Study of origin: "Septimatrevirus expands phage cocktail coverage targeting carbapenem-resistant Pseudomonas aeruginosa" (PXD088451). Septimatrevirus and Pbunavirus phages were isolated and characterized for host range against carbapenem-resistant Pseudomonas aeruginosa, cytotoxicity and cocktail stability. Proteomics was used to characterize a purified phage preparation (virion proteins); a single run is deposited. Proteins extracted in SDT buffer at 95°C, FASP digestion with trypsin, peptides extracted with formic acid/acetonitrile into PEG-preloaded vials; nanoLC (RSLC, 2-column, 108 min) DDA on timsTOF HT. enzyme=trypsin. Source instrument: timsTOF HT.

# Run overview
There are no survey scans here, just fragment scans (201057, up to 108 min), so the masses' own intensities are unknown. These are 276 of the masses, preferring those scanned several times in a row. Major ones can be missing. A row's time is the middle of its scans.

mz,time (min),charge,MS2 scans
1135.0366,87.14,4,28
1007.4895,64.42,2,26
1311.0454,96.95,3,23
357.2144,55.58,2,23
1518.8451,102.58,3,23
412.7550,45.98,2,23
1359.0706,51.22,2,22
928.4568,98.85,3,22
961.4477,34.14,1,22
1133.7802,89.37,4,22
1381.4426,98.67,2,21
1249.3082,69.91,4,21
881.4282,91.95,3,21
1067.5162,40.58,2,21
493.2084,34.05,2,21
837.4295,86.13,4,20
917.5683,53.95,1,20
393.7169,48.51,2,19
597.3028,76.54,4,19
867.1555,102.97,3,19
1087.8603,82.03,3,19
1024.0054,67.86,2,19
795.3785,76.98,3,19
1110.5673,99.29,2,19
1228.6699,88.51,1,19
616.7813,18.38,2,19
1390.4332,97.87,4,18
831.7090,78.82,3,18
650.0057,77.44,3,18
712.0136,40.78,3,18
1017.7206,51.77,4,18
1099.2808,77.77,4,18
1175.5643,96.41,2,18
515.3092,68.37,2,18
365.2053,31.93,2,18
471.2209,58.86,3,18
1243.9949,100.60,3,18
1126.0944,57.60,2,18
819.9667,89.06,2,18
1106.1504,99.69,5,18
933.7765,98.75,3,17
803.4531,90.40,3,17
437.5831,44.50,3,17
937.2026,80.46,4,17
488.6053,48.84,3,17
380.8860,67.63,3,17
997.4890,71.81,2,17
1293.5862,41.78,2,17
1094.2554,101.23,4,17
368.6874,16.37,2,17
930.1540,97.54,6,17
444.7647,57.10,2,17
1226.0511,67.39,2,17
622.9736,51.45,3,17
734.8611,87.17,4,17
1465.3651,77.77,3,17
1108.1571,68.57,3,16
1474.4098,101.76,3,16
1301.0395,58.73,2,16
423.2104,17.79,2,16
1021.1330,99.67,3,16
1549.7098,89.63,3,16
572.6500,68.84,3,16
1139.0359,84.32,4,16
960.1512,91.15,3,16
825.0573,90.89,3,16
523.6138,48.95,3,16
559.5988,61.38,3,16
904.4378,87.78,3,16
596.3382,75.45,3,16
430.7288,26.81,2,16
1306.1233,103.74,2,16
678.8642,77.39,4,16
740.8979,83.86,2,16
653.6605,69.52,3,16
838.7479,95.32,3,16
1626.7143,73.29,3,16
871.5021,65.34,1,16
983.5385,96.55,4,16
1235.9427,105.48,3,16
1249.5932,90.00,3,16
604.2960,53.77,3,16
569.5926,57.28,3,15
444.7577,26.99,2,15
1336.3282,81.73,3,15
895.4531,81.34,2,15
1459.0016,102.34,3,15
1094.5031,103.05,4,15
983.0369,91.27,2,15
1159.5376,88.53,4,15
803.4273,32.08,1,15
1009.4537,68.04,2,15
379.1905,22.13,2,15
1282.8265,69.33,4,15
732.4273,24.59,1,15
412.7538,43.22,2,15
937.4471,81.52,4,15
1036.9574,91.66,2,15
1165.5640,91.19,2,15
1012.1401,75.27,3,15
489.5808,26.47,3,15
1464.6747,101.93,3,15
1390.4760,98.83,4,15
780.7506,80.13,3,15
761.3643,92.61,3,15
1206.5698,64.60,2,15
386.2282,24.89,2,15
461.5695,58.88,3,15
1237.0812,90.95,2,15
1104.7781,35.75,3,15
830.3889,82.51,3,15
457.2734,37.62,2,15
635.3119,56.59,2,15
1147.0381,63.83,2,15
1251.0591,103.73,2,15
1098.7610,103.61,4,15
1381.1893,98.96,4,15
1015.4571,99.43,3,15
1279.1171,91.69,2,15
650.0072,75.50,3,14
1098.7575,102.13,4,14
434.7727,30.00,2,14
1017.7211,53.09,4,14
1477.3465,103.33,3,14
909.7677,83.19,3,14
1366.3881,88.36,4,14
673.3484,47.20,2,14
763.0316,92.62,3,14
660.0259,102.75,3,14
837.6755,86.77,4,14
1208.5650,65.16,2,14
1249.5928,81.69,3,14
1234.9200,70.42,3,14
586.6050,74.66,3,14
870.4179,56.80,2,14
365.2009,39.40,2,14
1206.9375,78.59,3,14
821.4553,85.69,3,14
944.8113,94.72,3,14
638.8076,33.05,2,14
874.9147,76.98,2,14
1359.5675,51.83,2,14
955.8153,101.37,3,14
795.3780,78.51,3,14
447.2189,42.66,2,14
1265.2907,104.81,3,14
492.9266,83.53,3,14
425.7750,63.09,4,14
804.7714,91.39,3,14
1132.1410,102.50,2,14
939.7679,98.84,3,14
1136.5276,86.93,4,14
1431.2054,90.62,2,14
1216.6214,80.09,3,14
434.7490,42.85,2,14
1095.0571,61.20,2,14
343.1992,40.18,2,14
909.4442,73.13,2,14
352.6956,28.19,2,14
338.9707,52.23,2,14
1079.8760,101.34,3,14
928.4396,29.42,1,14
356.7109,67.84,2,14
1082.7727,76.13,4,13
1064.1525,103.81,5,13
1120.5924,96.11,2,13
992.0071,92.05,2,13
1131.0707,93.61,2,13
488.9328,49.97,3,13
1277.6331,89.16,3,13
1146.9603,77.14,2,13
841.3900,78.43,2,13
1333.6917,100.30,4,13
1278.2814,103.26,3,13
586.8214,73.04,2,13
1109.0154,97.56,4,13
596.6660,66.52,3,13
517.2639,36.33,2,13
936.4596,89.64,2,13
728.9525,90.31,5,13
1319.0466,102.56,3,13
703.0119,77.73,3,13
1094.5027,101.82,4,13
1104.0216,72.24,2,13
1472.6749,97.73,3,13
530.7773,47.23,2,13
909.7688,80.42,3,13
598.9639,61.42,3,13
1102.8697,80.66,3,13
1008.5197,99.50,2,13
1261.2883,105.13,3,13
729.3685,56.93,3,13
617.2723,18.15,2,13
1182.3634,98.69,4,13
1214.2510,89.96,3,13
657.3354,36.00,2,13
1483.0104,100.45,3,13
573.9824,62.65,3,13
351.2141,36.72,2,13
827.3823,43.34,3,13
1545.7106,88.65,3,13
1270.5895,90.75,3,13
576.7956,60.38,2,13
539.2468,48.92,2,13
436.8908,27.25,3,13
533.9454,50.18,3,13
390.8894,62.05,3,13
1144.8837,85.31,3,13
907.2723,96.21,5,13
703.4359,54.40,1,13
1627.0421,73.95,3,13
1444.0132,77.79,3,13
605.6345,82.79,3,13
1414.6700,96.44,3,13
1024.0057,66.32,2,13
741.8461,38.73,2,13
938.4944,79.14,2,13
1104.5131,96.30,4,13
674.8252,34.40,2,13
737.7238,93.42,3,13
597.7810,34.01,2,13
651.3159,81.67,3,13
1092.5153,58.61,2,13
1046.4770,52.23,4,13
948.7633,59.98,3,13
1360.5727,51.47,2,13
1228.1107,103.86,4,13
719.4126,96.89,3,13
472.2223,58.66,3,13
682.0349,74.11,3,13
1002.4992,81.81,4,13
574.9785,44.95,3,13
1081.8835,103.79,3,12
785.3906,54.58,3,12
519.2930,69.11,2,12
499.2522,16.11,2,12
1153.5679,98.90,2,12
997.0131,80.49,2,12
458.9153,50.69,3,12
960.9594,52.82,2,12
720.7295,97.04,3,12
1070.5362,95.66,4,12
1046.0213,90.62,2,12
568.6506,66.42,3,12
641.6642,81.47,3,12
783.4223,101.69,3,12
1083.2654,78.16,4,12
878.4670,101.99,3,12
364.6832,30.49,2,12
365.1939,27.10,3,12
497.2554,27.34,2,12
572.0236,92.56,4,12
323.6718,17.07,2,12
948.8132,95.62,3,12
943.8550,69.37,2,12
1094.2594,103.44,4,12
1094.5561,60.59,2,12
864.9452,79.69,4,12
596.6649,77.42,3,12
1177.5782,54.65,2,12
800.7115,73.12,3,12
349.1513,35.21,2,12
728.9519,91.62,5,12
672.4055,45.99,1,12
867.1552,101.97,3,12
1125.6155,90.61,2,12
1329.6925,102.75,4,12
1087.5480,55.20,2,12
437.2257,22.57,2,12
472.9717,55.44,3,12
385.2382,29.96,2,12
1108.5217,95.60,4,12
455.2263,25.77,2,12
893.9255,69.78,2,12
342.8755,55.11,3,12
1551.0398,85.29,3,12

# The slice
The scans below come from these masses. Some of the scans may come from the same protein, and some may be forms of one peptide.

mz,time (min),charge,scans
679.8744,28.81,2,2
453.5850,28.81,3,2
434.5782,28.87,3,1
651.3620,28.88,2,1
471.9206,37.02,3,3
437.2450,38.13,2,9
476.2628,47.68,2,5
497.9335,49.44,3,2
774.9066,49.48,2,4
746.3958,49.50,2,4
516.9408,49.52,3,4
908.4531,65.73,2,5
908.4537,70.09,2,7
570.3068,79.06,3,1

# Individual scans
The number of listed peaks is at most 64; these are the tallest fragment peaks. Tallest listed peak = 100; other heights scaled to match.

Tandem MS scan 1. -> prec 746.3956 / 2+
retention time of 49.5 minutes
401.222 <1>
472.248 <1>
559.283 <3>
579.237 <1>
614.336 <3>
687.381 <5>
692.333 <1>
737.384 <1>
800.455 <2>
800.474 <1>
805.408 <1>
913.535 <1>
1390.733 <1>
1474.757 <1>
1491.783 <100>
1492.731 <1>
What each peak is:
y3: 401.222
y4: 472.248
y5: 559.283
b5: 579.237
y11^2: 614.336
y6: 687.381
b6: 692.333
p-H2O^2: 737.384
y7: 800.455
b7: 805.408
y8: 913.535
y12: 1390.733
p: 1491.783
Possible identities:
1. TYGEQLLKSAPER (very strong, 99%)

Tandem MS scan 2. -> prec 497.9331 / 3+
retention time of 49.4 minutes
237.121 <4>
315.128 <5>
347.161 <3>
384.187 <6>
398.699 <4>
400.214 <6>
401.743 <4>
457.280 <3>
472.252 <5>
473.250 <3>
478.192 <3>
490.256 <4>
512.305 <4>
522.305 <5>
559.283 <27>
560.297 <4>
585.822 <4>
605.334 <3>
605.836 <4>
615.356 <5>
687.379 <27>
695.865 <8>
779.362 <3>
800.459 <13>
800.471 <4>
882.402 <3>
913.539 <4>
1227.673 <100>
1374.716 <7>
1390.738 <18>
The same neutral mass as scan 1, at another charge and at about the same time. Recurring here: scan 1's y4, y5, y6, y7, y8 and y12.
What each peak is:
a2: 237.121
int. GEQ: 315.128
y3-NH3: 384.187
y8^2: 457.280
y4: 472.252
int. YGEQ: 478.192
y9-H2O^2: 512.305
y5: 559.283
y10^2: 585.822
y11-H2O^2: 605.334
y11-NH3^2: 605.836
y6: 687.379
y12^2: 695.865
y7: 800.459
y8: 913.539
y11: 1227.673
y12: 1390.738
Possible identities:
1. TYGEQLLKSAPER (very strong, 99%)

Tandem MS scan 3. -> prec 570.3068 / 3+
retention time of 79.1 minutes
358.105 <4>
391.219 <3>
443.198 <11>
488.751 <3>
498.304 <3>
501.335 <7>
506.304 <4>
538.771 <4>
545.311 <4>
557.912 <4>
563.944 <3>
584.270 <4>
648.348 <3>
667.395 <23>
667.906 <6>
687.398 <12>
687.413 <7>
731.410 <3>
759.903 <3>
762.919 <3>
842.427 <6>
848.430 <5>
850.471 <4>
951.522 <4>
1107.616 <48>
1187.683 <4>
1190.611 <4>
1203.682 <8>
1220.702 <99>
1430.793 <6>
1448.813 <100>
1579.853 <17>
What each peak is:
b3-H2O: 358.105
int. DILR: 498.304
y4: 501.335
y9-H2O^2: 545.311
b5-H2O: 584.270
y11^2: 667.395
y6: 687.398
y7: 850.471
y8: 951.522
y9: 1107.616
y10-NH3: 1203.682
y10: 1220.702
y12-H2O: 1430.793
y12: 1448.813
y13: 1579.853
Possible identities:
1. EMDILRTYGEQLLK (very strong, 99%)

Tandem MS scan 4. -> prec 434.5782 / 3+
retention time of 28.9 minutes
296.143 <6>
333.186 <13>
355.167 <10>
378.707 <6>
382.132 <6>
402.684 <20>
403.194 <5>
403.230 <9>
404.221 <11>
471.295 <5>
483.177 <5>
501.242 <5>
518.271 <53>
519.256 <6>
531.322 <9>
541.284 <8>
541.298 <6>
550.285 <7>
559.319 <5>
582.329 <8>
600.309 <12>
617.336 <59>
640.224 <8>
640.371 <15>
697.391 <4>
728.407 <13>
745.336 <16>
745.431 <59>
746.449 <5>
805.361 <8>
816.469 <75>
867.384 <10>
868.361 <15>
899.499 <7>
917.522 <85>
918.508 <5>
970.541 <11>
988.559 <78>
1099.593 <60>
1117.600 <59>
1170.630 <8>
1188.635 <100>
What each peak is:
y3: 333.186
y4: 404.221
y5-NH3: 501.242
y5: 518.271
y6-NH3: 600.309
y6: 617.336
y7-NH3: 728.407
y7: 745.431
y8: 816.469
y9-H2O: 899.499
y9: 917.522
y10-H2O: 970.541
y10: 988.559
y11-H2O: 1099.593
y11: 1117.600
y12-H2O: 1170.630
y12: 1188.635
Possible identities:
1. LAEATAKVNAASR (very strong, 99%)

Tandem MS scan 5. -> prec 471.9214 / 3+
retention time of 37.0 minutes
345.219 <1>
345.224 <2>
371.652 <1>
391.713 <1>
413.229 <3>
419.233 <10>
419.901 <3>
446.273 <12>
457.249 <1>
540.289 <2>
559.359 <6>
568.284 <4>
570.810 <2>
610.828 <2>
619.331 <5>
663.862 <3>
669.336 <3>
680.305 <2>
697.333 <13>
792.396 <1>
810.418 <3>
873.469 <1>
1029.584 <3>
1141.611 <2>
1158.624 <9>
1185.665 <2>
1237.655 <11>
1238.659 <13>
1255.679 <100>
What each peak is:
y3: 345.224
y11^3: 419.233
y4: 446.273
y5: 559.359
int. PERGQ: 568.284
y10-H2O^2: 570.810
y12^2: 663.862
int. PERGQE: 697.333
y9: 1029.584
y10: 1158.624
y11-NH3: 1238.659
y11: 1255.679
Possible identities:
1. SAPERGQELTIGR (very strong, 99%)

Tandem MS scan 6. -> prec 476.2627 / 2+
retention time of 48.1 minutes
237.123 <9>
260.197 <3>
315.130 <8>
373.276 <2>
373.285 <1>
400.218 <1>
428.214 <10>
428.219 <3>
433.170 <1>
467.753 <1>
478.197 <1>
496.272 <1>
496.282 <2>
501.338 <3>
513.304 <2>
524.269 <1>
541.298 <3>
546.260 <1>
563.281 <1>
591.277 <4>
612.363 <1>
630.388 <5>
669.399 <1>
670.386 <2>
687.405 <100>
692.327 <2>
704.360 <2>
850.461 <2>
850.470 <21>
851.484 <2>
Relative to scan 1, this peptide measures about 540.27 Da lighter. Recurring here: that scan's b6. Shifted by that mass: that scan's y7 to 260.197 (y2 here), y12 to 850.470 (y7 here).
What each peak is:
a2: 237.123
y2: 260.197
int. GEQ: 315.130
y3: 373.285
int. GEQL: 428.214
b4-H2O: 433.170
p-NH3^2: 467.753
int. YGEQ: 478.197
y4: 501.338
y5-H2O: 612.363
y5: 630.388
y6-H2O: 669.399
y6-NH3: 670.386
y6: 687.405
b6: 692.327
y7: 850.470
Possible identities:
1. TYGEQLLK (very strong, 99%)

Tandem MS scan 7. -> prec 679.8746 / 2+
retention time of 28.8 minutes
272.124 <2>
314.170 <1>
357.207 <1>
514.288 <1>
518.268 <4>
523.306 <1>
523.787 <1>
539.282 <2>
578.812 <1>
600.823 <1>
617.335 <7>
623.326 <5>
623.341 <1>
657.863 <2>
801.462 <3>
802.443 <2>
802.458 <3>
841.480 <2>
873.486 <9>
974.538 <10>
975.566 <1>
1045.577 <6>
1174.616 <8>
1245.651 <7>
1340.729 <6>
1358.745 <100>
Relative to scan 4, the neutral mass is about 57.02 Da heavier. The peaks in common include that scan's y5 and y6. Shifted by that mass: that scan's y7 to 802.458, y8 to 873.486, y9 to 974.538, y10 to 1045.577, y11 to 1174.616.
What each peak is:
int. AEA: 272.124
b3: 314.170
y10-H2O^2: 514.288
y5: 518.268
b6-H2O: 539.282
y11-H2O^2: 578.812
y6: 617.335
y12^2: 623.326
y7: 802.458
b8: 841.480
y8: 873.486
y9: 974.538
y10: 1045.577
y11: 1174.616
y12: 1245.651
p: 1358.745
Possible identities:
1. LAEATAK[+57.0215]VNAASR (strong, 90%)

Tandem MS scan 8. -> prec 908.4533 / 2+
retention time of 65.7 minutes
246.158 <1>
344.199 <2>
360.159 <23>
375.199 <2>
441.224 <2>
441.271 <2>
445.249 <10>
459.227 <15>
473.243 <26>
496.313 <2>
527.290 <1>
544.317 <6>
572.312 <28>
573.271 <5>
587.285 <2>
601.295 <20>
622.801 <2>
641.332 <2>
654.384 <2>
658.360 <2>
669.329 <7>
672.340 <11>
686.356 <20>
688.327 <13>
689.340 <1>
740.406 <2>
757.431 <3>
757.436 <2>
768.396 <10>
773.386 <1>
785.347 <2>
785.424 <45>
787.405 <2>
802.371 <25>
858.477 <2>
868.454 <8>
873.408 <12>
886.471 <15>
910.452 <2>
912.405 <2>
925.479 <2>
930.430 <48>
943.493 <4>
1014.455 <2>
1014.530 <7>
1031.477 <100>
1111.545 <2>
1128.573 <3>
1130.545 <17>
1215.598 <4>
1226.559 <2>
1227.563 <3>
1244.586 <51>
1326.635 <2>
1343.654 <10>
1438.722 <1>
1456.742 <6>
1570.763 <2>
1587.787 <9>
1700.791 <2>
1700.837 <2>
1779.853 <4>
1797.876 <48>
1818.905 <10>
What each peak is:
y2: 246.158
int. MLV: 344.199
b3: 360.159
y3: 375.199
a4: 445.249
int. DMLV: 459.227
b4: 473.243
a5: 544.317
b5: 572.312
y5: 601.295
y12^2: 622.801
a6: 658.360
b6-NH3: 669.329
b6: 686.356
y6: 688.327
a7: 757.431
b7-NH3: 768.396
y7-NH3: 785.347
b7: 785.424
y7: 802.371
a8: 858.477
b8-H2O: 868.454
y8: 873.408
b8: 886.471
b9-H2O: 925.479
y9: 930.430
b9: 943.493
y10-NH3: 1014.455
b10: 1014.530
y10: 1031.477
b11-NH3: 1111.545
b11: 1128.573
y11: 1130.545
b12: 1215.598
y12-NH3: 1227.563
y12: 1244.586
y13-NH3: 1326.635
y13: 1343.654
y14-H2O: 1438.722
y14: 1456.742
y15: 1587.787
Possible identities:
1. IDMLVNVTGANSPEEAR (very strong, 99%)

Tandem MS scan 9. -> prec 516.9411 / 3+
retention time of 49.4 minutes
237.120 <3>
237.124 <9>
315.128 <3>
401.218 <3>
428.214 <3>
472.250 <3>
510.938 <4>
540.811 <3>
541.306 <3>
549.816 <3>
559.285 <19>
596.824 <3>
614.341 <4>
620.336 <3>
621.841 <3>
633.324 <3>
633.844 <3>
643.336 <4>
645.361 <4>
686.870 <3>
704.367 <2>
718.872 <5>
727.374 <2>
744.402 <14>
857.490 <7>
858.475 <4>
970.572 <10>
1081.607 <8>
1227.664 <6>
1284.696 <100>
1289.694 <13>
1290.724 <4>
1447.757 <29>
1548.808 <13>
Relative to scan 2, the neutral mass is about 57.02 Da heavier. Shared peaks include that scan's y4 and y5. Shifted by that mass, divided by the ion's charge: scan 2's y6 to 744.402, y7 to 857.490, y8 to 970.572, y10^2 to 614.341, y11 to 1284.696.
What each peak is:
a2: 237.124
y3: 401.218
int. GEQL: 428.214
y4: 472.250
p-H2O^3: 510.938
y9-H2O^2: 540.811
y9-NH3^2: 541.306
y9^2: 549.816
y5: 559.285
y10^2: 614.341
y11-H2O^2: 633.844
y6-NH3: 727.374
y6: 744.402
y7: 857.490
y8: 970.572
y9-NH3: 1081.607
y10: 1227.664
y11: 1284.696
y12: 1447.757
p: 1548.808
Possible identities:
1. TYGEQLLK[+57.0215]SAPER (strong, 90%)

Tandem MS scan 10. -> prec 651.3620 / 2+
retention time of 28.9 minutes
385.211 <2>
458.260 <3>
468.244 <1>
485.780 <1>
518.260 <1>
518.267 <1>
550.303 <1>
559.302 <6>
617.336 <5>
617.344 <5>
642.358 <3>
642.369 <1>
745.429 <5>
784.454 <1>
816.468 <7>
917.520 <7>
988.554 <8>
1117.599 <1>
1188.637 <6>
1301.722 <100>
Same neutral mass as scan 4, in a different charge state and at about the same time. Shared peaks include scan 4's y5, y6, y7, y8, y9, y10, y11 and y12.
What each peak is:
b4: 385.211
b5-H2O: 468.244
y10-H2O^2: 485.780
y5: 518.267
y11-H2O^2: 550.303
y11^2: 559.302
y6: 617.336
p-H2O^2: 642.358
y7: 745.429
b8: 784.454
y8: 816.468
y9: 917.520
y10: 988.554
y11: 1117.599
y12: 1188.637
p: 1301.722
Possible identities:
1. LAEATAKVNAASR (very strong, 99%)

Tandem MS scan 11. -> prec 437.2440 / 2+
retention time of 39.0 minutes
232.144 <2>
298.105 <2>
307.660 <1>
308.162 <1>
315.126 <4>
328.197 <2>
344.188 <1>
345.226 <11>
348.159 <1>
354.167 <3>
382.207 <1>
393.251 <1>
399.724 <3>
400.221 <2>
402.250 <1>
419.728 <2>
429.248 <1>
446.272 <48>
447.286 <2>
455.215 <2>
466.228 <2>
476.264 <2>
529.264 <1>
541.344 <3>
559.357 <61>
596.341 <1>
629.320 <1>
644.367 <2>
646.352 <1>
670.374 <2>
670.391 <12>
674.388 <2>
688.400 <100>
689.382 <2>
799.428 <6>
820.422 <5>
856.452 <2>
Relative to scan 5, the neutral mass is about 540.27 Da lighter. The peaks in common include that scan's y3, y4 and y5.
What each peak is:
y2: 232.144
b3-NH3: 298.105
b3: 315.126
y3-NH3: 328.197
y3: 345.226
y7-H2O^2: 399.724
y7-NH3^2: 400.221
y4-NH3: 429.248
y4: 446.272
b5: 529.264
y5-H2O: 541.344
y5: 559.357
y6-H2O: 670.391
y6: 688.400
y7-NH3: 799.428
Possible identities:
1. GQELTIGR (very strong, 99%)

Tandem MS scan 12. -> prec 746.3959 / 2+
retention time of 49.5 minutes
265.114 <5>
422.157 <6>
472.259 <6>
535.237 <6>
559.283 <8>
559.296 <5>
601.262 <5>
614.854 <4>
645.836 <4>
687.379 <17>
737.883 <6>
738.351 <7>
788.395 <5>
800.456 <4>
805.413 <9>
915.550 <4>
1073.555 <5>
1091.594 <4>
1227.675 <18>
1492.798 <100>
Same neutral mass as scan 2, in a different charge state and at about the same time. Shared peaks include scan 2's y4, y5, y6, y7 and y11.
What each peak is:
b2: 265.114
y4: 472.259
y5: 559.283
y6: 687.379
p-NH3^2: 737.883
b7-NH3: 788.395
y7: 800.456
b7: 805.413
b10-H2O: 1073.555
b10: 1091.594
y11: 1227.675
Possible identities:
1. TYGEQLLKSAPER (very strong, 99%)

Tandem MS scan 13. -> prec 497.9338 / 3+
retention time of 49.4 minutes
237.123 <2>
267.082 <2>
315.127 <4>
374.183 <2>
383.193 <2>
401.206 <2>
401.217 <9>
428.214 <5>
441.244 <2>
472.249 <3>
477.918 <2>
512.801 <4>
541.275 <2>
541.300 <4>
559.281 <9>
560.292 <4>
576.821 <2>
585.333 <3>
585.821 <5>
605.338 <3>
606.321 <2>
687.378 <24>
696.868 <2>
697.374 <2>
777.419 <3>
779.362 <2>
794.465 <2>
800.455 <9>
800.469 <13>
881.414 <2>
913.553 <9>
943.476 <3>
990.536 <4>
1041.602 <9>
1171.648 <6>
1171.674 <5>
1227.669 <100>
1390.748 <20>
The same precursor as scan 2 and at about the same time. Shared peaks include scan 2's y4, y5, y6, y7, y8, y10^2, y11 and y12.
What each peak is:
a2: 237.123
int. GEQ: 315.127
y3: 401.217
int. GEQL: 428.214
y4: 472.249
y9-NH3^2: 512.801
y5-H2O: 541.275
y5: 559.281
y10-H2O^2: 576.821
y10^2: 585.821
y11-H2O^2: 605.338
y6: 687.378
y7: 800.469
y8: 913.553
y9: 1041.602
y11: 1227.669
y12: 1390.748
Possible identities:
1. TYGEQLLKSAPER (very strong, 99%)

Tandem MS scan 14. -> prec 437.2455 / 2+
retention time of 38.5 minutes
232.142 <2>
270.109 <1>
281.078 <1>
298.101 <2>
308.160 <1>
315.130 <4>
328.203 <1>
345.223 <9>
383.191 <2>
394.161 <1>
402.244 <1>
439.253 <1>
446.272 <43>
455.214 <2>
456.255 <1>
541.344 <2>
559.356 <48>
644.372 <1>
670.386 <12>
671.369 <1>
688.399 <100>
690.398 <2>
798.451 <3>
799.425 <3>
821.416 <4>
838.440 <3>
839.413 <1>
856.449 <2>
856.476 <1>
The same precursor as scan 11 and at about the same time. The peaks in common include scan 11's b3, y2, y3, y4, y5 and y6.
What each peak is:
y2: 232.142
b3-NH3: 298.101
b3: 315.130
y3: 345.223
y4: 446.272
y5-H2O: 541.344
y5: 559.356
y6-H2O: 670.386
y6-NH3: 671.369
y6: 688.399
y7-H2O: 798.451
y7-NH3: 799.425
Possible identities:
1. GQELTIGR (very strong, 99%)

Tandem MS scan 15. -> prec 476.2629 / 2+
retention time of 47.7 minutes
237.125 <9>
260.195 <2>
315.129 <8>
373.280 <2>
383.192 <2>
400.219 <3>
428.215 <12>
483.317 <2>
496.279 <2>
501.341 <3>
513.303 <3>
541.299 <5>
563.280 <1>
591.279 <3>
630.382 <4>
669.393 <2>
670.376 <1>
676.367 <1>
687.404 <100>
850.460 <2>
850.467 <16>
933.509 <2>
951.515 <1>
The same precursor as scan 6 and at about the same time. The peaks in common include scan 6's y2, y3, y4, y5, y6 and y7.
What each peak is:
a2: 237.125
y2: 260.195
int. GEQ: 315.129
y3: 373.280
int. GEQL: 428.215
y4: 501.341
y5: 630.382
y6-H2O: 669.393
y6-NH3: 670.376
y6: 687.404
y7: 850.467
p: 951.515
Possible identities:
1. TYGEQLLK (very strong, 99%)

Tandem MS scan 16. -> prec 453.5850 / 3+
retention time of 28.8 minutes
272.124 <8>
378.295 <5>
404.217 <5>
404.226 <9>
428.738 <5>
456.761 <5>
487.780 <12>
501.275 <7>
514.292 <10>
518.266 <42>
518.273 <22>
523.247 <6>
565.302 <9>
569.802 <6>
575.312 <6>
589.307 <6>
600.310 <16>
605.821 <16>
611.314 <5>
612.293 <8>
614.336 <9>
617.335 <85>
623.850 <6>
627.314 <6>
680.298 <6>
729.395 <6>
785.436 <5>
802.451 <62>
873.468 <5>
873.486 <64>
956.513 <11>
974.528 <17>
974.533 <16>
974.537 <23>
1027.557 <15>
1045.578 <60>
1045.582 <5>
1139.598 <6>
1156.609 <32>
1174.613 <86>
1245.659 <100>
The same neutral mass as scan 7, in a different charge state and at about the same time. The peaks in common include that scan's y5, y6, y7, y8, y9, y10, y11 and y12.
What each peak is:
int. AEA: 272.124
y4: 404.226
y8-NH3^2: 428.738
y9^2: 487.780
y10-H2O^2: 514.292
y5: 518.266
y6-NH3: 600.310
y12-H2O^2: 614.336
y6: 617.335
y7-NH3: 785.436
y7: 802.451
y8: 873.486
y9-H2O: 956.513
y9: 974.537
y10-H2O: 1027.557
y10: 1045.578
y11-H2O: 1156.609
y11: 1174.613
y12: 1245.659
Possible identities:
1. LAEATAK[+57.0215]VNAASR (strong, 90%)

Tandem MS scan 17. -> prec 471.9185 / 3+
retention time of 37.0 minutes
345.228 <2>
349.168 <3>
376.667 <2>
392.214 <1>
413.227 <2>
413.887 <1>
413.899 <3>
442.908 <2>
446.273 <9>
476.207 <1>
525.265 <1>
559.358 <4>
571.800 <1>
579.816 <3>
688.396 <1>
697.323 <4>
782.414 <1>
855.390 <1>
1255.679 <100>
The same precursor as scan 5 and at about the same time. The peaks in common include scan 5's y3, y4, y5 and y11.
What each peak is:
y3: 345.228
y12^3: 442.908
y4: 446.273
y5: 559.358
y10^2: 579.816
y6: 688.396
int. PERGQE: 697.323
b8: 855.390
y11: 1255.679
Possible identities:
1. SAPERGQELTIGR (very strong, 99%)

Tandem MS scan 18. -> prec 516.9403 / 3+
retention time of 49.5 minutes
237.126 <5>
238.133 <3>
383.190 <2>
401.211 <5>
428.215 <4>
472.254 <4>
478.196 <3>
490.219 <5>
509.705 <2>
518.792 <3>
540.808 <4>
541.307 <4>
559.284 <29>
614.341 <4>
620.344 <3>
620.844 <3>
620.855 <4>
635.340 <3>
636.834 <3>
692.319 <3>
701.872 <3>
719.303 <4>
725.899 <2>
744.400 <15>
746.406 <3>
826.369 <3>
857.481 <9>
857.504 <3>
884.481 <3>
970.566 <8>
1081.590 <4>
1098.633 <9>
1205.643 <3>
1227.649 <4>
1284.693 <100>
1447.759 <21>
The same precursor as scan 9 and at about the same time. Shared peaks include scan 9's y5, y6, y7, y8, y10, y10^2, y11 and y12.
What each peak is:
a2: 237.126
y3: 401.211
int. GEQL: 428.215
y4: 472.254
int. YGEQ: 478.196
y9-H2O^2: 540.808
y9-NH3^2: 541.307
y5: 559.284
y10^2: 614.341
b6: 692.319
y6: 744.400
y7: 857.481
y8: 970.566
y9-NH3: 1081.590
y9: 1098.633
y10: 1227.649
y11: 1284.693
y12: 1447.759
Possible identities:
1. TYGEQLLK[+57.0215]SAPER (strong, 90%)

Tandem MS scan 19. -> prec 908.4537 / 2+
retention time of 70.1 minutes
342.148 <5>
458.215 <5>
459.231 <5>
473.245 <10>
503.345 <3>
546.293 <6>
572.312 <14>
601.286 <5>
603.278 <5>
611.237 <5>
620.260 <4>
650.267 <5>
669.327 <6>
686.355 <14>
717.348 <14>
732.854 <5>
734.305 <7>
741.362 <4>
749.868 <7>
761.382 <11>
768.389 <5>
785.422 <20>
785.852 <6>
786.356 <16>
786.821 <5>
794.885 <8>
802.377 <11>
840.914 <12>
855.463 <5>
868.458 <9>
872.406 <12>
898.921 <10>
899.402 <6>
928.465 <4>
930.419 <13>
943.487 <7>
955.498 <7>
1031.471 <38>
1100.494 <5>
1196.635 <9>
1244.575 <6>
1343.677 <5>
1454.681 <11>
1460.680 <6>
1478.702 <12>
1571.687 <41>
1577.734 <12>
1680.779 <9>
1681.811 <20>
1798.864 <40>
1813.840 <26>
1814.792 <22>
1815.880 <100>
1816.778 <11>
Same precursor as scan 8, but 4 min later. Shared peaks include that scan's b7, b9, y5, y7, y9, y10, y12 and y13.
What each peak is:
b3-H2O: 342.148
b4: 473.245
b5: 572.312
y5: 601.286
b6-NH3: 669.327
b6: 686.355
b7-NH3: 768.389
b7: 785.422
y7: 802.377
b8-H2O: 868.458
y9: 930.419
b9: 943.487
y10: 1031.471
y12: 1244.575
y13: 1343.677
p: 1815.880
Possible identities:
1. IDMLVNVTGANSPEEAR (very strong, 99%)

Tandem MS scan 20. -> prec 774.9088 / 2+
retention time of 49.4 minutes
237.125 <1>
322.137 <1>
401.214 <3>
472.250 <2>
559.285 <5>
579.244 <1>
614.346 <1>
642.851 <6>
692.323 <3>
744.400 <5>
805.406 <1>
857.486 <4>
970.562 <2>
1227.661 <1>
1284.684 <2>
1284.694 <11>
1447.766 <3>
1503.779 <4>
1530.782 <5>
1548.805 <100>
Same neutral mass as scan 9, at another charge and at about the same time. The peaks in common include scan 9's y5, y6, y7, y8, y10, y10^2, y11 and y12.
What each peak is:
a2: 237.125
b3: 322.137
y3: 401.214
y4: 472.250
y5: 559.285
b5: 579.244
y10^2: 614.346
y11^2: 642.851
b6: 692.323
y6: 744.400
b7: 805.406
y7: 857.486
y8: 970.562
y10: 1227.661
y11: 1284.694
y12: 1447.766
p: 1548.805
Possible identities:
1. TYGEQLLK[+57.0215]SAPER (strong, 90%)

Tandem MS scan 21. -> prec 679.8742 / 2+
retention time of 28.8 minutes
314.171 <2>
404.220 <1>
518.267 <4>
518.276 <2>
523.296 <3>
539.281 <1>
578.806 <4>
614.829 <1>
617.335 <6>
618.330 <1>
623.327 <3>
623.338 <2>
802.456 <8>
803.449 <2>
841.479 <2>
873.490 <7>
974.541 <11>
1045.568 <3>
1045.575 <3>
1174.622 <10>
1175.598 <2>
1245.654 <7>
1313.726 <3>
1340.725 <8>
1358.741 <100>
The same neutral mass as scan 16, at another charge and at about the same time. Shared peaks include that scan's y5, y6, y7, y8, y9, y10, y11 and y12.
What each peak is:
b3: 314.171
y4: 404.220
y5: 518.267
y10^2: 523.296
b6-H2O: 539.281
y11-H2O^2: 578.806
y12-NH3^2: 614.829
y6: 617.335
y12^2: 623.327
y7: 802.456
b8: 841.479
y8: 873.490
y9: 974.541
y10: 1045.575
y11: 1174.622
y12: 1245.654
p: 1358.741
Possible identities:
1. LAEATAK[+57.0215]VNAASR (strong, 90%)

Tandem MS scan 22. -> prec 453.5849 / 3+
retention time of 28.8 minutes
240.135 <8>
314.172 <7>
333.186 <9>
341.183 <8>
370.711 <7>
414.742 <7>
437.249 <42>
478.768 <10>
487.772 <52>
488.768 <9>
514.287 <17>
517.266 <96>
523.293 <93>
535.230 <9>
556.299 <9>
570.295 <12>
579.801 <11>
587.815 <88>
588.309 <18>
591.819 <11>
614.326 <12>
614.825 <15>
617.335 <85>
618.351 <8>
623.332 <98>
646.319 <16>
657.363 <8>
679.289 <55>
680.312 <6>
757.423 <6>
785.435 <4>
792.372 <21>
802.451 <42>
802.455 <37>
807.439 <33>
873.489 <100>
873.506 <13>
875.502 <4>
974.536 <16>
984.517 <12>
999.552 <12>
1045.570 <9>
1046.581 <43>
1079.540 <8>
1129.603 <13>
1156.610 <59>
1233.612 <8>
Same precursor as scan 16 and at about the same time. The peaks in common include that scan's y6, y7, y8, y9, y9^2 and y10.
What each peak is:
b3: 314.172
y3: 333.186
y8^2: 437.249
y9-H2O^2: 478.768
y9^2: 487.772
y10-H2O^2: 514.287
y10^2: 523.293
y11^2: 587.815
y12-H2O^2: 614.326
y12-NH3^2: 614.825
y6: 617.335
y12^2: 623.332
y7-NH3: 785.435
y7: 802.451
y8: 873.489
y9: 974.536
y10: 1045.570
y11-H2O: 1156.610
Possible identities:
1. LAEATAK[+57.0215]VNAASR (strong, 90%)

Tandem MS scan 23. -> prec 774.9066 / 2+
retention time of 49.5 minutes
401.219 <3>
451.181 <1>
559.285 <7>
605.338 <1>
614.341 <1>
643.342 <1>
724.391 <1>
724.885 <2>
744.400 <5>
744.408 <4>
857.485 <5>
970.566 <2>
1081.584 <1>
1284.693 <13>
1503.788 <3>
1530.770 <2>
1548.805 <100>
The same neutral mass as scan 18, in a different charge state and at about the same time. Shared peaks include that scan's y3, y5, y6, y7, y8, y10^2 and y11.
What each peak is:
y3: 401.219
b4: 451.181
y5: 559.285
y10-H2O^2: 605.338
y10^2: 614.341
y12^2: 724.391
y6: 744.400
y7: 857.485
y8: 970.566
y11: 1284.693
p: 1548.805
Possible identities:
1. TYGEQLLK[+57.0215]SAPER (strong, 90%)

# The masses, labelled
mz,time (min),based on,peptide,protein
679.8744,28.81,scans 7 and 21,LAEATAK[+57.0215]VNAASR,Internal (Core) protein (A0A6M4B765)
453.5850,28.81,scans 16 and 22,LAEATAK[+57.0215]VNAASR,Internal (Core) protein (A0A6M4B765)
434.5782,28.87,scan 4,LAEATAKVNAASR,Internal (Core) protein (A0A6M4B765)
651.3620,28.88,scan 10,LAEATAKVNAASR,Internal (Core) protein (A0A6M4B765)
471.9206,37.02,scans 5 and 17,SAPERGQELTIGR,Internal (Core) protein (A0A6M4B765)
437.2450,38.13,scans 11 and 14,GQELTIGR,Internal (Core) protein (A0A6M4B765)
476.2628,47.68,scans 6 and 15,TYGEQLLK,Internal (Core) protein (A0A6M4B765)
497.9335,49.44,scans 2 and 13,TYGEQLLKSAPER,Internal (Core) protein (A0A6M4B765)
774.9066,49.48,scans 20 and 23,TYGEQLLK[+57.0215]SAPER,Internal (Core) protein (A0A6M4B765)
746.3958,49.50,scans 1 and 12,TYGEQLLKSAPER,Internal (Core) protein (A0A6M4B765)
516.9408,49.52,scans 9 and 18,TYGEQLLK[+57.0215]SAPER,Internal (Core) protein (A0A6M4B765)
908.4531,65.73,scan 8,IDMLVNVTGANSPEEAR,Internal (Core) protein (A0A6M4B765)
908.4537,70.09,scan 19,IDMLVNVTGANSPEEAR,Internal (Core) protein (A0A6M4B765)
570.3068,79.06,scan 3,EMDILRTYGEQLLK,Internal (Core) protein (A0A6M4B765)

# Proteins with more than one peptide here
- Scans 1, 2, 3, 4, 5, 6, 7, 8, 9, 10, 11, 12, 13, 14, 15, 16, 17, 18, 19, 20, 21, 22 and 23: 7 peptides of Internal (Core) protein (A0A6M4B765, Pseudomonas phage Epa15). These scans cover residues 774-830 of its 858 residues.